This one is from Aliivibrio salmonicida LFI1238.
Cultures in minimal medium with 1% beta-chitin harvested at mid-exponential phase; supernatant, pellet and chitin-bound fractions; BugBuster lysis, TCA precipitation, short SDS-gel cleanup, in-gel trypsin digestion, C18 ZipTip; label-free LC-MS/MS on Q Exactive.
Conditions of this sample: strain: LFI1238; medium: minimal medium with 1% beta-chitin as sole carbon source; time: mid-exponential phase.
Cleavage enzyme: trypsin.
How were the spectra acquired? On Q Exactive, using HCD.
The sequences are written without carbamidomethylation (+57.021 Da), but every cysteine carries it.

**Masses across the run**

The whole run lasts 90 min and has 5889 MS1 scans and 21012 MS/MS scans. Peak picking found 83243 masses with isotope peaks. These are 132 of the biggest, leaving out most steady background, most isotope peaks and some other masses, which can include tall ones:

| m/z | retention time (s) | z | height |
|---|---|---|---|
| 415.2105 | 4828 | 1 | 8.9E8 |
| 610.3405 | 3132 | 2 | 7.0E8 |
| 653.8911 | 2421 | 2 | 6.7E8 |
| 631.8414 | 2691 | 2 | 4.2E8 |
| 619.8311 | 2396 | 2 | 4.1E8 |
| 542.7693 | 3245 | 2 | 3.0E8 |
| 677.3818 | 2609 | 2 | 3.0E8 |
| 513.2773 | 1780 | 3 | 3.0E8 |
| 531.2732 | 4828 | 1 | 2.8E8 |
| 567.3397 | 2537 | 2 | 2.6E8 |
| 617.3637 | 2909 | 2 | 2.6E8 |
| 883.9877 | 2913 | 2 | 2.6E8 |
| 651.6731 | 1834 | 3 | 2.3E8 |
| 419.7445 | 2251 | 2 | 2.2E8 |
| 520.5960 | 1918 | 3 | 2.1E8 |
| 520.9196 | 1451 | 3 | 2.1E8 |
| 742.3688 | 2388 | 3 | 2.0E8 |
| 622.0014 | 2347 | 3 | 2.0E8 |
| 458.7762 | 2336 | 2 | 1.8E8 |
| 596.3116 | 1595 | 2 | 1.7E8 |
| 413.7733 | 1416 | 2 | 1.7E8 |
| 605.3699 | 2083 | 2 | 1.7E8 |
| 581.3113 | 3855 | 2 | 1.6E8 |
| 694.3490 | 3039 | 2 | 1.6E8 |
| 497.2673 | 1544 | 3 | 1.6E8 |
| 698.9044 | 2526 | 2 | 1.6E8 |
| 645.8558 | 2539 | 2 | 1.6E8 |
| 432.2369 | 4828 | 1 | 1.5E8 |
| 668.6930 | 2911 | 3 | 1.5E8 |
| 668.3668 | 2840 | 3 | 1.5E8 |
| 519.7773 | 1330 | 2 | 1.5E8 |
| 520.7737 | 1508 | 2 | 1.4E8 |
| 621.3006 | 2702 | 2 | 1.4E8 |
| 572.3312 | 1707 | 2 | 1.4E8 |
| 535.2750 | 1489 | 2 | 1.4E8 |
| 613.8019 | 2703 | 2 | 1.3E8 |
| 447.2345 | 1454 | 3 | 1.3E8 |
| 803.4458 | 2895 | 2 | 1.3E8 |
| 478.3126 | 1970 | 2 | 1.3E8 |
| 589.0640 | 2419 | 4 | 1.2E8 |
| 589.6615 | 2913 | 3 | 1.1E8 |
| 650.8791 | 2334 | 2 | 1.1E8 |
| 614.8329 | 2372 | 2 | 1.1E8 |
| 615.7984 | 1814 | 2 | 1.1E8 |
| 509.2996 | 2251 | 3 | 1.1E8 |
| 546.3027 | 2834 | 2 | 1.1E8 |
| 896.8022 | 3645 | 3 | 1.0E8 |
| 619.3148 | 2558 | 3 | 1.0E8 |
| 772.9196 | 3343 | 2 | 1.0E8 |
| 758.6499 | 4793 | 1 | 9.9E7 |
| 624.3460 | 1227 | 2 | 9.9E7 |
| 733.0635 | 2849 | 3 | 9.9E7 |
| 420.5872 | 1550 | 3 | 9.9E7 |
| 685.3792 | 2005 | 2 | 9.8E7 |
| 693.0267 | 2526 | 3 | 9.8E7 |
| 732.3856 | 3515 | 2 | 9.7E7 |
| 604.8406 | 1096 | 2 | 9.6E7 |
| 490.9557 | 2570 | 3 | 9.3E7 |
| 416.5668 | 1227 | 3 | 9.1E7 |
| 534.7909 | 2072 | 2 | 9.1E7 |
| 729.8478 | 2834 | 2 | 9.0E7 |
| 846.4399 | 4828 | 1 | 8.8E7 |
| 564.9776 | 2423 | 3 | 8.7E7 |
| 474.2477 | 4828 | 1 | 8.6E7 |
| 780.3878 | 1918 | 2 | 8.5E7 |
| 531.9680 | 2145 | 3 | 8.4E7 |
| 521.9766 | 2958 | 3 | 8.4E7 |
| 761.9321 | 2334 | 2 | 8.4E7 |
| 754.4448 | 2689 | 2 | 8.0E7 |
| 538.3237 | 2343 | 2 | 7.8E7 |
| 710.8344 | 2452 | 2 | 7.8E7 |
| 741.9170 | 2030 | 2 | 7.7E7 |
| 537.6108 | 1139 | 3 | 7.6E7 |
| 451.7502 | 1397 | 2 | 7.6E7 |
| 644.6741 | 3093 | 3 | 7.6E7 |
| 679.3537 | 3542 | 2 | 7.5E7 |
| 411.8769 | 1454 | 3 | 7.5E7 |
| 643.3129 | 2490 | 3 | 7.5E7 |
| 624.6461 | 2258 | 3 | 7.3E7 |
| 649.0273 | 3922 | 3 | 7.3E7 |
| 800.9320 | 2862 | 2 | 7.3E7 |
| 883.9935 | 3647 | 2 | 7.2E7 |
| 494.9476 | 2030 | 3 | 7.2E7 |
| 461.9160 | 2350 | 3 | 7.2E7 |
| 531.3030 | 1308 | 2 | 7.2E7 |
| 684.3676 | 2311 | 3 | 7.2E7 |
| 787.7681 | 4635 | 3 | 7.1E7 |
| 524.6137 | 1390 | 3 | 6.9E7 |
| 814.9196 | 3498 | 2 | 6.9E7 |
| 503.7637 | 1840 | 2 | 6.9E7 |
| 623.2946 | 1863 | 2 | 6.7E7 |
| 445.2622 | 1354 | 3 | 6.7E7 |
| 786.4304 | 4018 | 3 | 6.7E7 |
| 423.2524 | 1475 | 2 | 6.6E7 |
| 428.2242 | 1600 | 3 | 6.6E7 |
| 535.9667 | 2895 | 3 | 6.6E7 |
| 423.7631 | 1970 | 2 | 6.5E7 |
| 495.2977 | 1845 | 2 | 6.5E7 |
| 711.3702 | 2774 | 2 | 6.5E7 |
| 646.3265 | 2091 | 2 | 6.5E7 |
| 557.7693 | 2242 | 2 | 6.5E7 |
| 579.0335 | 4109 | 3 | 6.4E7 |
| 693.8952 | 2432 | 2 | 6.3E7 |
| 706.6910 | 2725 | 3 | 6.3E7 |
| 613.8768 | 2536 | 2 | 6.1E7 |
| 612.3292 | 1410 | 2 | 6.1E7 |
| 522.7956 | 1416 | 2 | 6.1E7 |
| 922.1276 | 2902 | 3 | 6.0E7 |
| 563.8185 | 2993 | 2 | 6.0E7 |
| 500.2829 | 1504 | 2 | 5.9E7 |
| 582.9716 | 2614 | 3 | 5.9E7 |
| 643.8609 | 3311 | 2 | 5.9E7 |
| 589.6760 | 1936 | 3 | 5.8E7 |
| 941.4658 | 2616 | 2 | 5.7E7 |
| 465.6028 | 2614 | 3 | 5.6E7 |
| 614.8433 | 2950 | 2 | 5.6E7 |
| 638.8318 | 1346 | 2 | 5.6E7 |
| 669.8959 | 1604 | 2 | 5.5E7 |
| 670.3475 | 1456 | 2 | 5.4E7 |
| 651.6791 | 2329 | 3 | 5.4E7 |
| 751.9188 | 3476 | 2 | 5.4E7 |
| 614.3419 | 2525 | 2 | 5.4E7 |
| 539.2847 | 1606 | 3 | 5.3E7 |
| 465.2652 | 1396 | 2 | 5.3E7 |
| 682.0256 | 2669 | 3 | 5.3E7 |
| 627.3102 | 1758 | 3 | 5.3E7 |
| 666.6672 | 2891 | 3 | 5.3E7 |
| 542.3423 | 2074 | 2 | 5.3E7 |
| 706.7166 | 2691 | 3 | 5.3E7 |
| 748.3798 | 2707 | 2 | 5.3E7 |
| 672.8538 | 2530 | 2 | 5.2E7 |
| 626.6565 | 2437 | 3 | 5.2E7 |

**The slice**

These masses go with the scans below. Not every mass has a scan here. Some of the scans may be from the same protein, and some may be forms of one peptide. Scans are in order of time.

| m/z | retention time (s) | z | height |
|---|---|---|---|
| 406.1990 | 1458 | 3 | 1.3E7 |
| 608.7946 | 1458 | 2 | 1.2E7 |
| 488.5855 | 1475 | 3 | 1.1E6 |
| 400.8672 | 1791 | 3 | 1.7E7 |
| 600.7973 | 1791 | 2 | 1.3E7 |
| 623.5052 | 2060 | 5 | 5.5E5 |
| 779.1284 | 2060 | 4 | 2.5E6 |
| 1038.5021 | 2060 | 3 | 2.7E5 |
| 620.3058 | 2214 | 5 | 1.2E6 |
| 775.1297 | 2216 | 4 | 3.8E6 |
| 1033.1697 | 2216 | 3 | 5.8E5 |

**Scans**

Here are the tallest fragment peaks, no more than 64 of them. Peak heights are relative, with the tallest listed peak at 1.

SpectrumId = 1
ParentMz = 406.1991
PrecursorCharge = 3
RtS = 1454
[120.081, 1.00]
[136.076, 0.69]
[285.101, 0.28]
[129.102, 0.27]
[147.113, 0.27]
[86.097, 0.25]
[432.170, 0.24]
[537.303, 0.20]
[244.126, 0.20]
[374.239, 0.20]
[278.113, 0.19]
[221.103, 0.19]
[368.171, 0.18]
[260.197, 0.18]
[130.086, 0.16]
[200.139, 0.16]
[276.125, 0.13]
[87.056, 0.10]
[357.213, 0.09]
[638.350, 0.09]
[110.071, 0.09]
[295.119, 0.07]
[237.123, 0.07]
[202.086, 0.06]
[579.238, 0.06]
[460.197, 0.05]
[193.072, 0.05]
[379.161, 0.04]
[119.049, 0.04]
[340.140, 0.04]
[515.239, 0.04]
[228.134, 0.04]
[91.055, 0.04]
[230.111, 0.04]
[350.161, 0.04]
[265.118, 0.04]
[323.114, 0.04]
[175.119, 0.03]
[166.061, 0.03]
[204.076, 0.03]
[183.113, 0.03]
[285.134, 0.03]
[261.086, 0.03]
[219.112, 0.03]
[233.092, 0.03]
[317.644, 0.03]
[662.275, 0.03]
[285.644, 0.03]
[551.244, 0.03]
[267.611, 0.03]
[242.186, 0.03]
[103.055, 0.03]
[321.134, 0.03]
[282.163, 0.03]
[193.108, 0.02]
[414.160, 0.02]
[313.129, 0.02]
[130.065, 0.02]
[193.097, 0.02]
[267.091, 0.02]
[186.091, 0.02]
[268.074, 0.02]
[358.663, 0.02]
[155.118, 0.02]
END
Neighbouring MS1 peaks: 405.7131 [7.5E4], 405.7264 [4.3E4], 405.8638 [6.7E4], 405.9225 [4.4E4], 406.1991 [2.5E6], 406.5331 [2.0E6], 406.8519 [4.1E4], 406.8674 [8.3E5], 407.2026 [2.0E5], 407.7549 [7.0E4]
Suggested sequence: M(+15.99)HFFTYNLK [0.99]
Explained peaks:
y1+ 147.113
y2+ 260.197
y3+ 374.239
y4+ 537.303
y5+ 638.350
b2+ 285.101
b3+ 432.170
b4+ 579.238
y1-H2O+ 129.102
y1-NH3+ 130.086
y2-H2O+ 242.186
y3-NH3+ 357.213
b2-CH4SO+ 221.103
b2-H2O+ 267.091
b3-CH4SO+ 368.171
b3-H2O+ 414.160
b4-CH4SO+ 515.239
b5-H2O+ 662.275
a4+ 551.244
internal-NL-CO 200.139
internal-NL 228.134
internal-TY-CO 237.123
internal-TY 265.118
internal-YN 278.113
internal-HF 285.134
internal-TYN 379.161
Imm-L/I 86.097
Imm-N 87.056
Imm-H 110.071
Imm-F 120.081
Imm-Y 136.076

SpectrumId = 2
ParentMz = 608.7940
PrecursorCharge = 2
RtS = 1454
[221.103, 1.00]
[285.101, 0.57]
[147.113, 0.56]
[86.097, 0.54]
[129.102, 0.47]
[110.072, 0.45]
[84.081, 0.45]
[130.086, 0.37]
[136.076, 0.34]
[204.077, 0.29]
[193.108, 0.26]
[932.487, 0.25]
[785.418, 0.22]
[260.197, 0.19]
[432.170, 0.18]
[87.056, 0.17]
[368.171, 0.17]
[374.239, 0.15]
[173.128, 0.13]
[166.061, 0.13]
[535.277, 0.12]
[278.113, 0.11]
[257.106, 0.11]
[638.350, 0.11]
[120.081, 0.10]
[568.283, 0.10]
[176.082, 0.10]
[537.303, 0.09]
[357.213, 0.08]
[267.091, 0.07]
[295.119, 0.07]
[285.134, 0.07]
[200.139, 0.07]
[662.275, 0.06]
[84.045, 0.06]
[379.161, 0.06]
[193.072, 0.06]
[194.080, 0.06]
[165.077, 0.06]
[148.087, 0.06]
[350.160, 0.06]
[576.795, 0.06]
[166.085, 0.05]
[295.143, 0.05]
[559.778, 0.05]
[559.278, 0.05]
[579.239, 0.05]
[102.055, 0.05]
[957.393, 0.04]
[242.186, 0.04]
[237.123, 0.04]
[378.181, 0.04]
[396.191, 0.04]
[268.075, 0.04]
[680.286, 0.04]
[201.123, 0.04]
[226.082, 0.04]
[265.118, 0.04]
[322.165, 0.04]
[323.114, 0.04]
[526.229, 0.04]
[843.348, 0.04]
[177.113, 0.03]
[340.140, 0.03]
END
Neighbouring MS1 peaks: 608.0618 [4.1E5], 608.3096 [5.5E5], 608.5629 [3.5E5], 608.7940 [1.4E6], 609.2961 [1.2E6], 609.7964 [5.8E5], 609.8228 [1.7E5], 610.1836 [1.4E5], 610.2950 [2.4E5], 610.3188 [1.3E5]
The same neutral mass as scan 1, in a different charge state and at about the same time. The peaks in common include that scan's b2+, b3+, b4+, y1+, y2+, y3+, y4+ and y5+.
Suggested sequence: M(+15.99)HFFTYNLK [0.99]
Explained peaks:
y1+ 147.113
y2+ 260.197
y3+ 374.239
y4+ 537.303
y5+ 638.350
y6+ 785.418
y7+ 932.487
y8++ 535.277
b2+ 285.101
b3+ 432.170
b4+ 579.239
b5+ 680.286
b6+ 843.348
b7+ 957.393
y1-H2O+ 129.102
y1-NH3+ 130.086
y2-H2O+ 242.186
y3-NH3+ 357.213
b2-CH4SO+ 221.103
b2-H2O+ 267.091
b3-CH4SO+ 368.171
b5-H2O+ 662.275
a2+ 257.106
p-CH4SO++ 576.795
internal-TY-CO 237.123
internal-TY 265.118
internal-YN 278.113
internal-HF 285.134
internal-FF 295.143
internal-FFT-H2O 378.181
internal-TYN 379.161
internal-FFT 396.191
internal-FTYN 526.229
Imm-K-NH3 84.081
Imm-L/I 86.097
Imm-N 87.056
Imm-H 110.072
Imm-F 120.081
Imm-Y 136.076

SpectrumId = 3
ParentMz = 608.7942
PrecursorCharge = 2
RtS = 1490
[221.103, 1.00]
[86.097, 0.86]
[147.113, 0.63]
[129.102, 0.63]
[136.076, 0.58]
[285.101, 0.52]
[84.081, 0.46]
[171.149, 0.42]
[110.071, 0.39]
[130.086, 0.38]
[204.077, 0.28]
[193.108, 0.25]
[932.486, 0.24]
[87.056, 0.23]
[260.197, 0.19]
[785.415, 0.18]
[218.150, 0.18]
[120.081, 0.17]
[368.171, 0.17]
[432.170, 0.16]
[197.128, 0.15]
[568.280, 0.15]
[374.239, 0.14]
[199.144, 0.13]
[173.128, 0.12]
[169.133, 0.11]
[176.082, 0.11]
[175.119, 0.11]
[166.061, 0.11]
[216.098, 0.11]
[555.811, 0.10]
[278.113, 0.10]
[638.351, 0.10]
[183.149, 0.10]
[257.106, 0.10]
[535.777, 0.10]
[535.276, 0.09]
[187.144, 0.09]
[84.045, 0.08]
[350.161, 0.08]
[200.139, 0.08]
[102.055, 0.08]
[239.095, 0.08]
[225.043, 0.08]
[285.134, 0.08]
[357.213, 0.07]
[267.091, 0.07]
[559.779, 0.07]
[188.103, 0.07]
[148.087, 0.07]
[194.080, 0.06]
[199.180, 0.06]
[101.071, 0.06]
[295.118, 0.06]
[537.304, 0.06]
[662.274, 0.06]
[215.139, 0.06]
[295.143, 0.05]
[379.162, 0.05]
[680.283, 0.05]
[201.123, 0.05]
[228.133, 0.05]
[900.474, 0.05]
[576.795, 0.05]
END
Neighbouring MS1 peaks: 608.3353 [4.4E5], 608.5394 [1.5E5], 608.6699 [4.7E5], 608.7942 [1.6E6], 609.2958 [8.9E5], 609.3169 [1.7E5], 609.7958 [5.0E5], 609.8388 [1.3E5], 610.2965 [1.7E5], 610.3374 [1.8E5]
Same precursor as scan 2. The peaks in common include scan 2's y1+, y2+, y3+, y4+, y5+, y6+, y7+ and y8++.
Suggested sequence: M(+15.99)HFFTYNLK [0.99]
Explained peaks:
y1+ 147.113
y2+ 260.197
y3+ 374.239
y4+ 537.304
y5+ 638.351
y6+ 785.415
y7+ 932.486
y8++ 535.276
b2+ 285.101
b3+ 432.170
b5+ 680.283
y1-H2O+ 129.102
y1-NH3+ 130.086
y3-NH3+ 357.213
b2-CH4SO+ 221.103
b2-H2O+ 267.091
b3-CH4SO+ 368.171
b5-H2O+ 662.274
a2+ 257.106
p-CH4SO++ 576.795
internal-NL-CO 200.139
internal-NL 228.133
internal-YN 278.113
internal-HF 285.134
internal-FF 295.143
internal-TYN 379.162
Imm-K-NH3 84.081
Imm-L/I 86.097
Imm-N 87.056
Imm-H 110.071
Imm-F 120.081
Imm-Y 136.076
y8++ iso1 535.777

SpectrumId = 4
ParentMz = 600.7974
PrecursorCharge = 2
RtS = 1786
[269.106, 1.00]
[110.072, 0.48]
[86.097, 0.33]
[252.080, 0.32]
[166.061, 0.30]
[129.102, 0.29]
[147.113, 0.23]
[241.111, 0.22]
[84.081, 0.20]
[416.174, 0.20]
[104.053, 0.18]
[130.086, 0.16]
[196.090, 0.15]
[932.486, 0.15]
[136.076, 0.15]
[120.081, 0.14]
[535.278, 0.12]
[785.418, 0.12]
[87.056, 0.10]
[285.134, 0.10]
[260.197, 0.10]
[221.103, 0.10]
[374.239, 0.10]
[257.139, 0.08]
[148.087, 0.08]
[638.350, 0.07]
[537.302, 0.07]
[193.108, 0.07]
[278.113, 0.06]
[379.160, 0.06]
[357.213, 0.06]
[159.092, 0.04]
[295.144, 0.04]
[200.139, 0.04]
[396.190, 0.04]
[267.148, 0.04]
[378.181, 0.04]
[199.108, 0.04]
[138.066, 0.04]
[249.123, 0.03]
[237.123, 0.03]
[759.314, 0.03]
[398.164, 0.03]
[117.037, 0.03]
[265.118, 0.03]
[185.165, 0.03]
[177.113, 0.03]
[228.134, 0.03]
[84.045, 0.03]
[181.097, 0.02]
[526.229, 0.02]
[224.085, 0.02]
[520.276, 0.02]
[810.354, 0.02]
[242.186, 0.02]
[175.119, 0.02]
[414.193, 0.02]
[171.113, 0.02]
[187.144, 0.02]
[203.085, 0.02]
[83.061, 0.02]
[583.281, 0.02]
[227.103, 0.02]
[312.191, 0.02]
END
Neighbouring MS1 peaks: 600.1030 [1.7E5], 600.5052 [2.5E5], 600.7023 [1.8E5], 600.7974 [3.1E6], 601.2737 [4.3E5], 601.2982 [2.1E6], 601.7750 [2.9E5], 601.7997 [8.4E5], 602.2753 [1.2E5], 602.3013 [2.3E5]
Relative to scan 2, the neutral mass is about 15.99 Da lighter. Shared peaks include that scan's y1+, y2+, y3+, y4+, y5+, y6+, y7+ and y8++. Shifted by that mass: that scan's b2+ to 269.106, b3+ to 416.174.
Suggested sequence: MHFFTYNLK [0.99]
Explained peaks:
y1+ 147.113
y2+ 260.197
y3+ 374.239
y4+ 537.302
y5+ 638.350
y6+ 785.418
y7+ 932.486
y8++ 535.278
b2+ 269.106
b3+ 416.174
y1-H2O+ 129.102
y1-NH3+ 130.086
y2-H2O+ 242.186
y3-NH3+ 357.213
y4-NH3+ 520.276
b3-H2O+ 398.164
a2+ 241.111
internal-NL-CO 200.139
internal-NL 228.134
internal-TY-CO 237.123
internal-FT 249.123
internal-HF-CO 257.139
internal-TY 265.118
internal-FF-CO 267.148
internal-YN 278.113
internal-HF 285.134
internal-FF 295.144
internal-FFT-H2O 378.181
internal-TYN 379.160
internal-FFT 396.190
internal-FTYN 526.229
Imm-K-NH3 84.081
Imm-L/I 86.097
Imm-N 87.056
Imm-M 104.053
Imm-H 110.072
Imm-F 120.081
Imm-Y 136.076

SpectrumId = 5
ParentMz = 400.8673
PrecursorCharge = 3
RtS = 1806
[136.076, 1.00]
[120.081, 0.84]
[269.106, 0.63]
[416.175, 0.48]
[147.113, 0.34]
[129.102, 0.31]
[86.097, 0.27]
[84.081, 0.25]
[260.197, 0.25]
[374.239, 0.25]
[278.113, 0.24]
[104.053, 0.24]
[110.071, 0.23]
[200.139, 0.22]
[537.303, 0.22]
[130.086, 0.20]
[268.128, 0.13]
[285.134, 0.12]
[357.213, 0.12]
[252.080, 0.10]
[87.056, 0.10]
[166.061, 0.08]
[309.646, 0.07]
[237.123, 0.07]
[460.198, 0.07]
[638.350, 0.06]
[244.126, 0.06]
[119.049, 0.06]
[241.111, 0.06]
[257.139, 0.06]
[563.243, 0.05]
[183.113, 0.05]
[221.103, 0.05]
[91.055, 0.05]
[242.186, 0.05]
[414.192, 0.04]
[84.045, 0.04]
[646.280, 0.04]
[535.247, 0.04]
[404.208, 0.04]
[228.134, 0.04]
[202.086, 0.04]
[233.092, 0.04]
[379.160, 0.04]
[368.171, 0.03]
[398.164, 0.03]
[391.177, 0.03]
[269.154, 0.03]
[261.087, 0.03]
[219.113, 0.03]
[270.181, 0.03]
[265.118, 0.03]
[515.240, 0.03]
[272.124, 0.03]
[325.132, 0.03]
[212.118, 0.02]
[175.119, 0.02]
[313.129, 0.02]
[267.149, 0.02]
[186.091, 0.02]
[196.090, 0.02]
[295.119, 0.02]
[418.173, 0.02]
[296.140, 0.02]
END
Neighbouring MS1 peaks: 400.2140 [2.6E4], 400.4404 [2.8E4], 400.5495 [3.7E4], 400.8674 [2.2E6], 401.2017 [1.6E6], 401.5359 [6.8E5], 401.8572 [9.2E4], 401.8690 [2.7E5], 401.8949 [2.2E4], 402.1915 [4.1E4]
Same neutral mass as scan 4, at another charge and at about the same time. Recurring here: that scan's b2+, b3+, y1+, y2+, y3+, y4+ and y5+.
Suggested sequence: MHFFTYNLK [0.99]
Explained peaks:
y1+ 147.113
y2+ 260.197
y3+ 374.239
y4+ 537.303
y4++ 269.154
y5+ 638.350
b2+ 269.106
b3+ 416.175
b4+ 563.243
y1-H2O+ 129.102
y1-NH3+ 130.086
y2-H2O+ 242.186
y3-NH3+ 357.213
b3-H2O+ 398.164
b5-H2O+ 646.280
a2+ 241.111
a4+ 535.247
internal-NL-CO 200.139
internal-NL 228.134
internal-TY-CO 237.123
internal-HF-CO 257.139
internal-TY 265.118
internal-YN 278.113
internal-HF 285.134
internal-TYN 379.160
Imm-K-NH3 84.081
Imm-L/I 86.097
Imm-N 87.056
Imm-M 104.053
Imm-H 110.071
Imm-F 120.081
Imm-Y 136.076

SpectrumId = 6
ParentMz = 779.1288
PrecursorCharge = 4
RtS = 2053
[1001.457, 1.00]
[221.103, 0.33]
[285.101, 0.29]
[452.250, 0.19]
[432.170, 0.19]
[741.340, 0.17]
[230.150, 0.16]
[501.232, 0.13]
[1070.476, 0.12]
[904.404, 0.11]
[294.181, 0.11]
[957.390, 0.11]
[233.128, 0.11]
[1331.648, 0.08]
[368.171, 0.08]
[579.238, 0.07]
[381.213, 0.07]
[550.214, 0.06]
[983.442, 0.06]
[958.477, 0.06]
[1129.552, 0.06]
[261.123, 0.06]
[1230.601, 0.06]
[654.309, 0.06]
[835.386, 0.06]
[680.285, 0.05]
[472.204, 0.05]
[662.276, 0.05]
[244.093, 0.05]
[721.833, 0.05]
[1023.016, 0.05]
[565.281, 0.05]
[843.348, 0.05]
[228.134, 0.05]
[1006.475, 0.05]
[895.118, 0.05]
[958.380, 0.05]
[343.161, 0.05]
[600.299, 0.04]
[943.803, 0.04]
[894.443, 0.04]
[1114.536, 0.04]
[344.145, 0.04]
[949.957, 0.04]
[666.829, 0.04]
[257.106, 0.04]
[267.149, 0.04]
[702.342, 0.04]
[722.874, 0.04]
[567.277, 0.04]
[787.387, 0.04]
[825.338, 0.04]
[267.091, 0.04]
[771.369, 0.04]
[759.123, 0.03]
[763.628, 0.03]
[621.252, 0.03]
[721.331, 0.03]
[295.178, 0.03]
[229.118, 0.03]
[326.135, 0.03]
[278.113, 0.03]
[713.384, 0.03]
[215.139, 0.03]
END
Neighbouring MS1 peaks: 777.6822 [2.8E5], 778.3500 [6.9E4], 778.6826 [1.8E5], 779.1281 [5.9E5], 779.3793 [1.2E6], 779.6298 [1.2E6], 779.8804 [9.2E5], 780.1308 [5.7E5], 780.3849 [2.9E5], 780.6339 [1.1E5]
Compared with scan 1, this peptide measures about 1896.91 Da heavier. Shared peaks include that scan's b2+, b3+ and b4+.
Suggested sequence: M(+15.99)HFFTYNLKQDVEITTKPYSSDASFK [0.99]
Explained peaks:
y2+ 294.181
y3+ 381.213
y4+ 452.250
y5+ 567.277
y6+ 654.309
y7+ 741.340
y8+ 904.404
y9+ 1001.457
y9++ 501.232
y10+ 1129.552
y10++ 565.281
y11+ 1230.601
y12+ 1331.648
y13++ 722.874
y14++ 787.387
y16++ 894.443
y24+++ 943.803
b2+ 285.101
b3+ 432.170
b4+ 579.238
b5+ 680.285
b6+ 843.348
b7+ 957.390
b8+ 1070.476
b11++ 721.331
b13++ 835.386
y9-H2O+ 983.442
y17-NH3++ 949.957
b2-CH4SO+ 221.103
b2-H2O+ 267.091
b3-CH4SO+ 368.171
b5-H2O+ 662.276
b6-H2O+ 825.338
b8-CH4SO+ 1006.475
a2+ 257.106
internal-IT 215.139
internal-NL 228.134
internal-VE 229.118
internal-TK 230.150
internal-PY-CO 233.128
internal-QD 244.093
internal-PY 261.123
internal-YN 278.113
internal-DVE-H2O 326.135
internal-QDV 343.161
internal-DVE 344.145
internal-QDVE 472.204
internal-PYSSD 550.214
internal-PYSSDA 621.252
b11++ iso1 721.833

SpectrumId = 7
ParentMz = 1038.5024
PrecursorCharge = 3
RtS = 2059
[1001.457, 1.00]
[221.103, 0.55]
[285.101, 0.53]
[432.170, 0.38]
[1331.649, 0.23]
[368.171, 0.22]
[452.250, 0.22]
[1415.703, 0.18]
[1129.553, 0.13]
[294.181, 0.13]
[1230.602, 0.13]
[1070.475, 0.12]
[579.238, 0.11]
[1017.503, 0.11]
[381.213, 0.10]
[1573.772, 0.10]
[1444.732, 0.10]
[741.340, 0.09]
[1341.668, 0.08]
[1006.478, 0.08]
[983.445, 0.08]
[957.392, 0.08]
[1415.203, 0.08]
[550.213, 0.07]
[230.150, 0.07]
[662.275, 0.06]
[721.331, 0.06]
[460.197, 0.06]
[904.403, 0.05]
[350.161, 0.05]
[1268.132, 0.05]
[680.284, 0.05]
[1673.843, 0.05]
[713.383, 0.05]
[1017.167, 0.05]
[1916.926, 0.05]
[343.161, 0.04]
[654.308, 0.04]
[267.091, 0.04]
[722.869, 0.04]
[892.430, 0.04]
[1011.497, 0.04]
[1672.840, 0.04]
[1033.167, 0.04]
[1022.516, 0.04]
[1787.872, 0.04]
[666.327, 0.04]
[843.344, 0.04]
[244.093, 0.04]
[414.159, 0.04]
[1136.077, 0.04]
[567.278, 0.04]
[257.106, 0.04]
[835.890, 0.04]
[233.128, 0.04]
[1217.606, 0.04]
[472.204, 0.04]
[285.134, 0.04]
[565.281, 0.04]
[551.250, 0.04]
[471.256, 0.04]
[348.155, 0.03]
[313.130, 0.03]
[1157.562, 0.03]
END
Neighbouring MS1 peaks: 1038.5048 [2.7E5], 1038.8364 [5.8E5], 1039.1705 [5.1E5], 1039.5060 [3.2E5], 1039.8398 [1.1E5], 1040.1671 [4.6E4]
Same neutral mass as scan 6, in a different charge state and at about the same time. Recurring here: scan 6's y7+, y8+, y9+, y10+, y10++, y11+, y12+ and y13++.
Suggested sequence: M(+15.99)HFFTYNLKQDVEITTKPYSSDASFK [0.99]
Explained peaks:
y2+ 294.181
y3+ 381.213
y4+ 452.250
y5+ 567.278
y6+ 654.308
y7+ 741.340
y8+ 904.403
y9+ 1001.457
y10+ 1129.553
y10++ 565.281
y11+ 1230.602
y12+ 1331.649
y12++ 666.327
y13+ 1444.732
y13++ 722.869
y14+ 1573.772
y15+ 1672.840
y16+ 1787.872
y18++ 1022.516
y20++ 1136.077
y21++ 1217.606
y22++ 1268.132
y23++ 1341.668
y24++ 1415.203
b2+ 285.101
b3+ 432.170
b4+ 579.238
b5+ 680.284
b6+ 843.344
b7+ 957.392
b8+ 1070.475
b11++ 721.331
y9-H2O+ 983.445
b2-CH4SO+ 221.103
b2-H2O+ 267.091
b3-CH4SO+ 368.171
b3-H2O+ 414.159
b5-H2O+ 662.275
b8-CH4SO+ 1006.478
a2+ 257.106
p-CH4SO+++ 1017.167
internal-TK 230.150
internal-QD 244.093
internal-HF 285.134
internal-QDV 343.161
internal-PYS 348.155
internal-KQDV 471.256
internal-QDVE 472.204
internal-PYSSD 550.213
p-CH4SO+++ iso1 1017.503
y24++ iso1 1415.703
y15+ iso1 1673.843

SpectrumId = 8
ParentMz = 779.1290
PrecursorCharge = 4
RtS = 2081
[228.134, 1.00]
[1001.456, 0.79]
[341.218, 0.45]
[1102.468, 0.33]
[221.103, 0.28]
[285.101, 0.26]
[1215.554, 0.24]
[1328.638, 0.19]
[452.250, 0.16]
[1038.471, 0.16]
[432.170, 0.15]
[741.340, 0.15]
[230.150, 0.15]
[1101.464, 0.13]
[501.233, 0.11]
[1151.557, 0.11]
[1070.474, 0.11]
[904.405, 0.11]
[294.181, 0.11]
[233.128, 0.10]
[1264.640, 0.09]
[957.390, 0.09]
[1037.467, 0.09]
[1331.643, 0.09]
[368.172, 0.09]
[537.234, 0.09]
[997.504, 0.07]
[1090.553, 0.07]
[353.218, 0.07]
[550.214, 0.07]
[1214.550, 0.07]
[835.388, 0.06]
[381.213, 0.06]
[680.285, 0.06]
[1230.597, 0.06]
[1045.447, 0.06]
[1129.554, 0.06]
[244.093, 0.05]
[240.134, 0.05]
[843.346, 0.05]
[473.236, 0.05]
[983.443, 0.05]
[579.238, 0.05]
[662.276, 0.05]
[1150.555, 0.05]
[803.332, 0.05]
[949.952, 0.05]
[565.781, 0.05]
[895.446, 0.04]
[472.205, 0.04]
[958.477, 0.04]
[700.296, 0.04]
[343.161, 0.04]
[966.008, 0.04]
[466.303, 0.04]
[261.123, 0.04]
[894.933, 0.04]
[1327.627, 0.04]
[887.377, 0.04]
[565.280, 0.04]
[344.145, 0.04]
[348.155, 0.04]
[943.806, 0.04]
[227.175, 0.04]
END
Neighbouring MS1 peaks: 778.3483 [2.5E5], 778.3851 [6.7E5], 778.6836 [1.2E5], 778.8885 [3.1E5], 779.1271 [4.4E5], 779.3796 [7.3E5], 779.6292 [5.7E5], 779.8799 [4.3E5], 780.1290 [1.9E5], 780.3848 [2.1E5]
Same precursor as scan 6 and at about the same time. The peaks in common include that scan's y8+, y9+, y9++, y10+, y10++, y11+, y12+ and y24+++.
Suggested sequence: M(+15.99)HFFTYNLKQDVEITTKPYSSDASFK [0.99]
Explained peaks:
y2+ 294.181
y3+ 381.213
y4+ 452.250
y7+ 741.340
y8+ 904.405
y9+ 1001.456
y9++ 501.233
y10+ 1129.554
y10++ 565.280
y11+ 1230.597
y12+ 1331.643
y24+++ 943.806
b2+ 285.101
b3+ 432.170
b4+ 579.238
b5+ 680.285
b6+ 843.346
b7+ 957.390
b8+ 1070.474
b13++ 835.388
y8-NH3+ 887.377
y9-H2O+ 983.443
y17-NH3++ 949.952
b2-CH4SO+ 221.103
b3-CH4SO+ 368.172
b5-H2O+ 662.276
internal-QDV 343.161
internal-DVE 344.145
internal-PYS 348.155
internal-QDVE 472.205
internal-PYSSD 550.214
y10++ iso1 565.781

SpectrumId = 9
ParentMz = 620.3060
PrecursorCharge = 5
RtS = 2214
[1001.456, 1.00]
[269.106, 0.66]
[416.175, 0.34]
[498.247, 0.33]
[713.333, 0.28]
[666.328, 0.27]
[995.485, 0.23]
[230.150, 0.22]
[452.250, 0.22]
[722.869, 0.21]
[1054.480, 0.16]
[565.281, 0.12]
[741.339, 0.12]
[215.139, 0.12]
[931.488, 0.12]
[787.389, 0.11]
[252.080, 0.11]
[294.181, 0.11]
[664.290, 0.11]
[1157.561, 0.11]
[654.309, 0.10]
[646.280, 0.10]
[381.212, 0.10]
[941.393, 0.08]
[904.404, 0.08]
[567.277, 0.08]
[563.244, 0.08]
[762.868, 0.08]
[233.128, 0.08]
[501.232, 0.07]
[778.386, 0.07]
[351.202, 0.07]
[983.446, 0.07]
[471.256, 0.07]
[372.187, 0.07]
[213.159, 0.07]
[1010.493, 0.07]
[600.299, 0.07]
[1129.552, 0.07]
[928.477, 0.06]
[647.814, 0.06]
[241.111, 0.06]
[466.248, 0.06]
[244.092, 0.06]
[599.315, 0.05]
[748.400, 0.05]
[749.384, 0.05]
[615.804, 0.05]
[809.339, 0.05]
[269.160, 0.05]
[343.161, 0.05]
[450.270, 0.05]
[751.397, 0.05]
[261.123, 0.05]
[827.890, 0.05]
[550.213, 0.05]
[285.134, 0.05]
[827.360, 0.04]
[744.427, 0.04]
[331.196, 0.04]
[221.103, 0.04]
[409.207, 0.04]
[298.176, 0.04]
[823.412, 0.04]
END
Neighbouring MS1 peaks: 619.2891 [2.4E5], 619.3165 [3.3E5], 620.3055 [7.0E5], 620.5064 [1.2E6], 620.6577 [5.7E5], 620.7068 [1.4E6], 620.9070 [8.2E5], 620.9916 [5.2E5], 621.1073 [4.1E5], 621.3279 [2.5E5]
Compared with scan 7, the neutral mass is about 15.99 Da lighter. Shared peaks include scan 7's y6+, y7+, y8+, y9+, y10+, y10++, y12++ and y13++. Shifted by that mass: scan 7's b2+ to 269.106, b3+ to 416.175, b4+ to 563.244, b5+ to 664.290, b6+ to 827.360.
Suggested sequence: MHFFTYNLKQDVEITTKPYSSDASFK [0.99]
Explained peaks:
y2+ 294.181
y3+ 381.212
y4+ 452.250
y5+ 567.277
y6+ 654.309
y7+ 741.339
y8+ 904.404
y9+ 1001.456
y9++ 501.232
y10+ 1129.552
y10++ 565.281
y11++ 615.804
y12++ 666.328
y13++ 722.869
y14++ 787.389
b2+ 269.106
b3+ 416.175
b4+ 563.244
b5+ 664.290
b6+ 827.360
b7+ 941.393
b8+ 1054.480
b11++ 713.333
b12++ 762.868
y9-H2O+ 983.446
y14-H2O++ 778.386
b5-H2O+ 646.280
b6-H2O+ 809.339
a2+ 241.111
internal-IT 215.139
internal-TK 230.150
internal-PY-CO 233.128
internal-QD 244.092
internal-PY 261.123
internal-HF 285.134
internal-TTK 331.196
internal-QDV 343.161
internal-KQD 372.187
internal-KQDV 471.256
internal-PYSSD 550.213

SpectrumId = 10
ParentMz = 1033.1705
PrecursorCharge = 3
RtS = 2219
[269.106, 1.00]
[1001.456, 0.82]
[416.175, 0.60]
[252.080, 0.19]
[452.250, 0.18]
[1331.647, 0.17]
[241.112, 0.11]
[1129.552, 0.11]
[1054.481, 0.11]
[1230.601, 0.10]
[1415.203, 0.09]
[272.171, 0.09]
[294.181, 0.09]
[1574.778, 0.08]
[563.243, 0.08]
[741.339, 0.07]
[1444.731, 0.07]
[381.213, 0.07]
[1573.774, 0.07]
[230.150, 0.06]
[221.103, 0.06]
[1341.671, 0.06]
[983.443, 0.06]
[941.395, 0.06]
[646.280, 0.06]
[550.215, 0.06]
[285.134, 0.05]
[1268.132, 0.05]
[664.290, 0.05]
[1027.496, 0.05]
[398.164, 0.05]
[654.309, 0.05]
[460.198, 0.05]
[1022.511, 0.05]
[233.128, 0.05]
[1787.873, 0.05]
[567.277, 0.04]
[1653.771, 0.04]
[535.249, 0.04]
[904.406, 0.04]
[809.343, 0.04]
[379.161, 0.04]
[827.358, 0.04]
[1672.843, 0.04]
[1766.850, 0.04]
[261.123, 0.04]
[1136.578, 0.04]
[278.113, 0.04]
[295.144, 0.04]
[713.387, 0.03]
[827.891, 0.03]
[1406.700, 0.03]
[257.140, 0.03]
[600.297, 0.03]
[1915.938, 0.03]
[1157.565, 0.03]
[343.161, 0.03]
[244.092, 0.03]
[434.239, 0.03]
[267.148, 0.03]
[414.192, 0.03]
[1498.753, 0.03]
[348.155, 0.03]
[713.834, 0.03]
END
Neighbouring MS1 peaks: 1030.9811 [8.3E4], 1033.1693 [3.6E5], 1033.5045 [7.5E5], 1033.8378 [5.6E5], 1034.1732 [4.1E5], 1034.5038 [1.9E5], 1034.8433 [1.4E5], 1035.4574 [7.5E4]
The same neutral mass as scan 9, in a different charge state and at about the same time. Recurring here: scan 9's y3+, y4+, y5+, y6+, y7+, y8+, y9+ and y10+.
Suggested sequence: MHFFTYNLKQDVEITTKPYSSDASFK [0.99]
Explained peaks:
y2+ 294.181
y3+ 381.213
y4+ 452.250
y5+ 567.277
y6+ 654.309
y7+ 741.339
y8+ 904.406
y9+ 1001.456
y10+ 1129.552
y11+ 1230.601
y12+ 1331.647
y13+ 1444.731
y14+ 1573.774
y15+ 1672.843
y16+ 1787.873
y17+ 1915.938
y18++ 1022.511
y22++ 1268.132
y23++ 1341.671
y24++ 1415.203
b2+ 269.106
b3+ 416.175
b4+ 563.243
b5+ 664.290
b6+ 827.358
b7+ 941.395
b8+ 1054.481
b13+ 1653.771
b14+ 1766.850
y4-H2O+ 434.239
y9-H2O+ 983.443
y24-NH3++ 1406.700
b3-H2O+ 398.164
b5-H2O+ 646.280
b6-H2O+ 809.343
a2+ 241.112
a4+ 535.249
p-NH3+++ 1027.496
internal-TK 230.150
internal-PY-CO 233.128
internal-QD 244.092
internal-HF-CO 257.140
internal-PY 261.123
internal-FF-CO 267.148
internal-YN 278.113
internal-HF 285.134
internal-FF 295.144
internal-QDV 343.161
internal-PYS 348.155
internal-TYN 379.161
internal-PYSSD 550.215
y14+ iso1 1574.778

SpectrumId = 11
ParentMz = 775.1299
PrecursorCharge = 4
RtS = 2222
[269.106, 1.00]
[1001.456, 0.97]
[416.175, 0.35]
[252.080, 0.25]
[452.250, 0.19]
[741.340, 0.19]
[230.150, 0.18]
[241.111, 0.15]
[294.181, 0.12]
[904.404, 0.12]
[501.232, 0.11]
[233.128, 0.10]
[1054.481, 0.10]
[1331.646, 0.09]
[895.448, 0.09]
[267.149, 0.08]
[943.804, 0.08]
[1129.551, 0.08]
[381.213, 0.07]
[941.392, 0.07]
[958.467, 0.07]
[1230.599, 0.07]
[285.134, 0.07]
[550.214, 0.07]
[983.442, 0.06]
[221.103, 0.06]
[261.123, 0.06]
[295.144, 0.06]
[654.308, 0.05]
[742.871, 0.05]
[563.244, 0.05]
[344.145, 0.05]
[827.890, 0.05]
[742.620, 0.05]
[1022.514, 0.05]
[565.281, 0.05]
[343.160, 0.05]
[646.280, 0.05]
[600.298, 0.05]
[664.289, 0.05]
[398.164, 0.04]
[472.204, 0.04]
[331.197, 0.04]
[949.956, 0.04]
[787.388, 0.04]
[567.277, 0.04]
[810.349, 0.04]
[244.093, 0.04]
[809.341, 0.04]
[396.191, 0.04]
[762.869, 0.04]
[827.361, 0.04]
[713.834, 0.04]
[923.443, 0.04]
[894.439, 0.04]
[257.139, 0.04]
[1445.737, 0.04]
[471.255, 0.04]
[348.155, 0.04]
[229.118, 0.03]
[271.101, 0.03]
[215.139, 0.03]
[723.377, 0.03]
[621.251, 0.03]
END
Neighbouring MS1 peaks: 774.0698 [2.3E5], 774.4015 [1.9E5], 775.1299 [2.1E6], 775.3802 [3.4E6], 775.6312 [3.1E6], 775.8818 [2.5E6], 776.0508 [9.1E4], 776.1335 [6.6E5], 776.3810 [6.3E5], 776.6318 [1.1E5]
Same neutral mass as scan 10, at another charge and at about the same time. Shared peaks include scan 10's y6+, y7+, y8+, y9+, y10+, y11+, y12+ and y18++.
Suggested sequence: MHFFTYNLKQDVEITTKPYSSDASFK [0.99]
Explained peaks:
y2+ 294.181
y3+ 381.213
y4+ 452.250
y5+ 567.277
y6+ 654.308
y7+ 741.340
y8+ 904.404
y9+ 1001.456
y9++ 501.232
y10+ 1129.551
y10++ 565.281
y11+ 1230.599
y12+ 1331.646
y14++ 787.388
y16++ 894.439
y17++ 958.467
y18++ 1022.514
y24+++ 943.804
b2+ 269.106
b3+ 416.175
b4+ 563.244
b5+ 664.289
b6+ 827.361
b7+ 941.392
b8+ 1054.481
b12++ 762.869
y9-H2O+ 983.442
y17-NH3++ 949.956
b3-H2O+ 398.164
b5-H2O+ 646.280
b6-H2O+ 809.341
a2+ 241.111
internal-IT 215.139
internal-VE 229.118
internal-TK 230.150
internal-PY-CO 233.128
internal-QD 244.093
internal-HF-CO 257.139
internal-PY 261.123
internal-FF-CO 267.149
internal-HF 285.134
internal-FF 295.144
internal-TTK 331.197
internal-QDV 343.160
internal-DVE 344.145
internal-PYS 348.155
internal-FFT 396.191
internal-KQDV 471.255
internal-QDVE 472.204
internal-PYSSD 550.214
internal-PYSSDA 621.251
b6-H2O+ iso1 810.349

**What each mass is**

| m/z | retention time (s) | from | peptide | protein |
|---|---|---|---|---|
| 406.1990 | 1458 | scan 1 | M(+15.99)HFFTYNLK | Extracellular protein (B6EQM9) |
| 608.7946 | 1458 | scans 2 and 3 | M(+15.99)HFFTYNLK | Extracellular protein (B6EQM9) |
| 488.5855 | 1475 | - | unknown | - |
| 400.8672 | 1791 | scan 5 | MHFFTYNLK | Extracellular protein (B6EQM9) |
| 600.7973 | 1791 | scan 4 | MHFFTYNLK | Extracellular protein (B6EQM9) |
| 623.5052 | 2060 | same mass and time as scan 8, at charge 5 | M(+15.99)HFFTYNLKQDVEITTKPYSSDASFK | Extracellular protein (B6EQM9) |
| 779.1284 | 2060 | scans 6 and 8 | M(+15.99)HFFTYNLKQDVEITTKPYSSDASFK | Extracellular protein (B6EQM9) |
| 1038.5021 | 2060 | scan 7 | M(+15.99)HFFTYNLKQDVEITTKPYSSDASFK | Extracellular protein (B6EQM9) |
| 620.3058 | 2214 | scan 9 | MHFFTYNLKQDVEITTKPYSSDASFK | Extracellular protein (B6EQM9) |
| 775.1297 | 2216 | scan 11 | MHFFTYNLKQDVEITTKPYSSDASFK | Extracellular protein (B6EQM9) |
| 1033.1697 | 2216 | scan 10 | MHFFTYNLKQDVEITTKPYSSDASFK | Extracellular protein (B6EQM9) |

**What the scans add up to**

- Scans 1, 2, 3, 4, 5, 6, 7, 8, 9, 10 and 11: 2 peptides of Extracellular protein (VSAL_II0252, B6EQM9). These scans cover residues 298-323 of its 434 residues.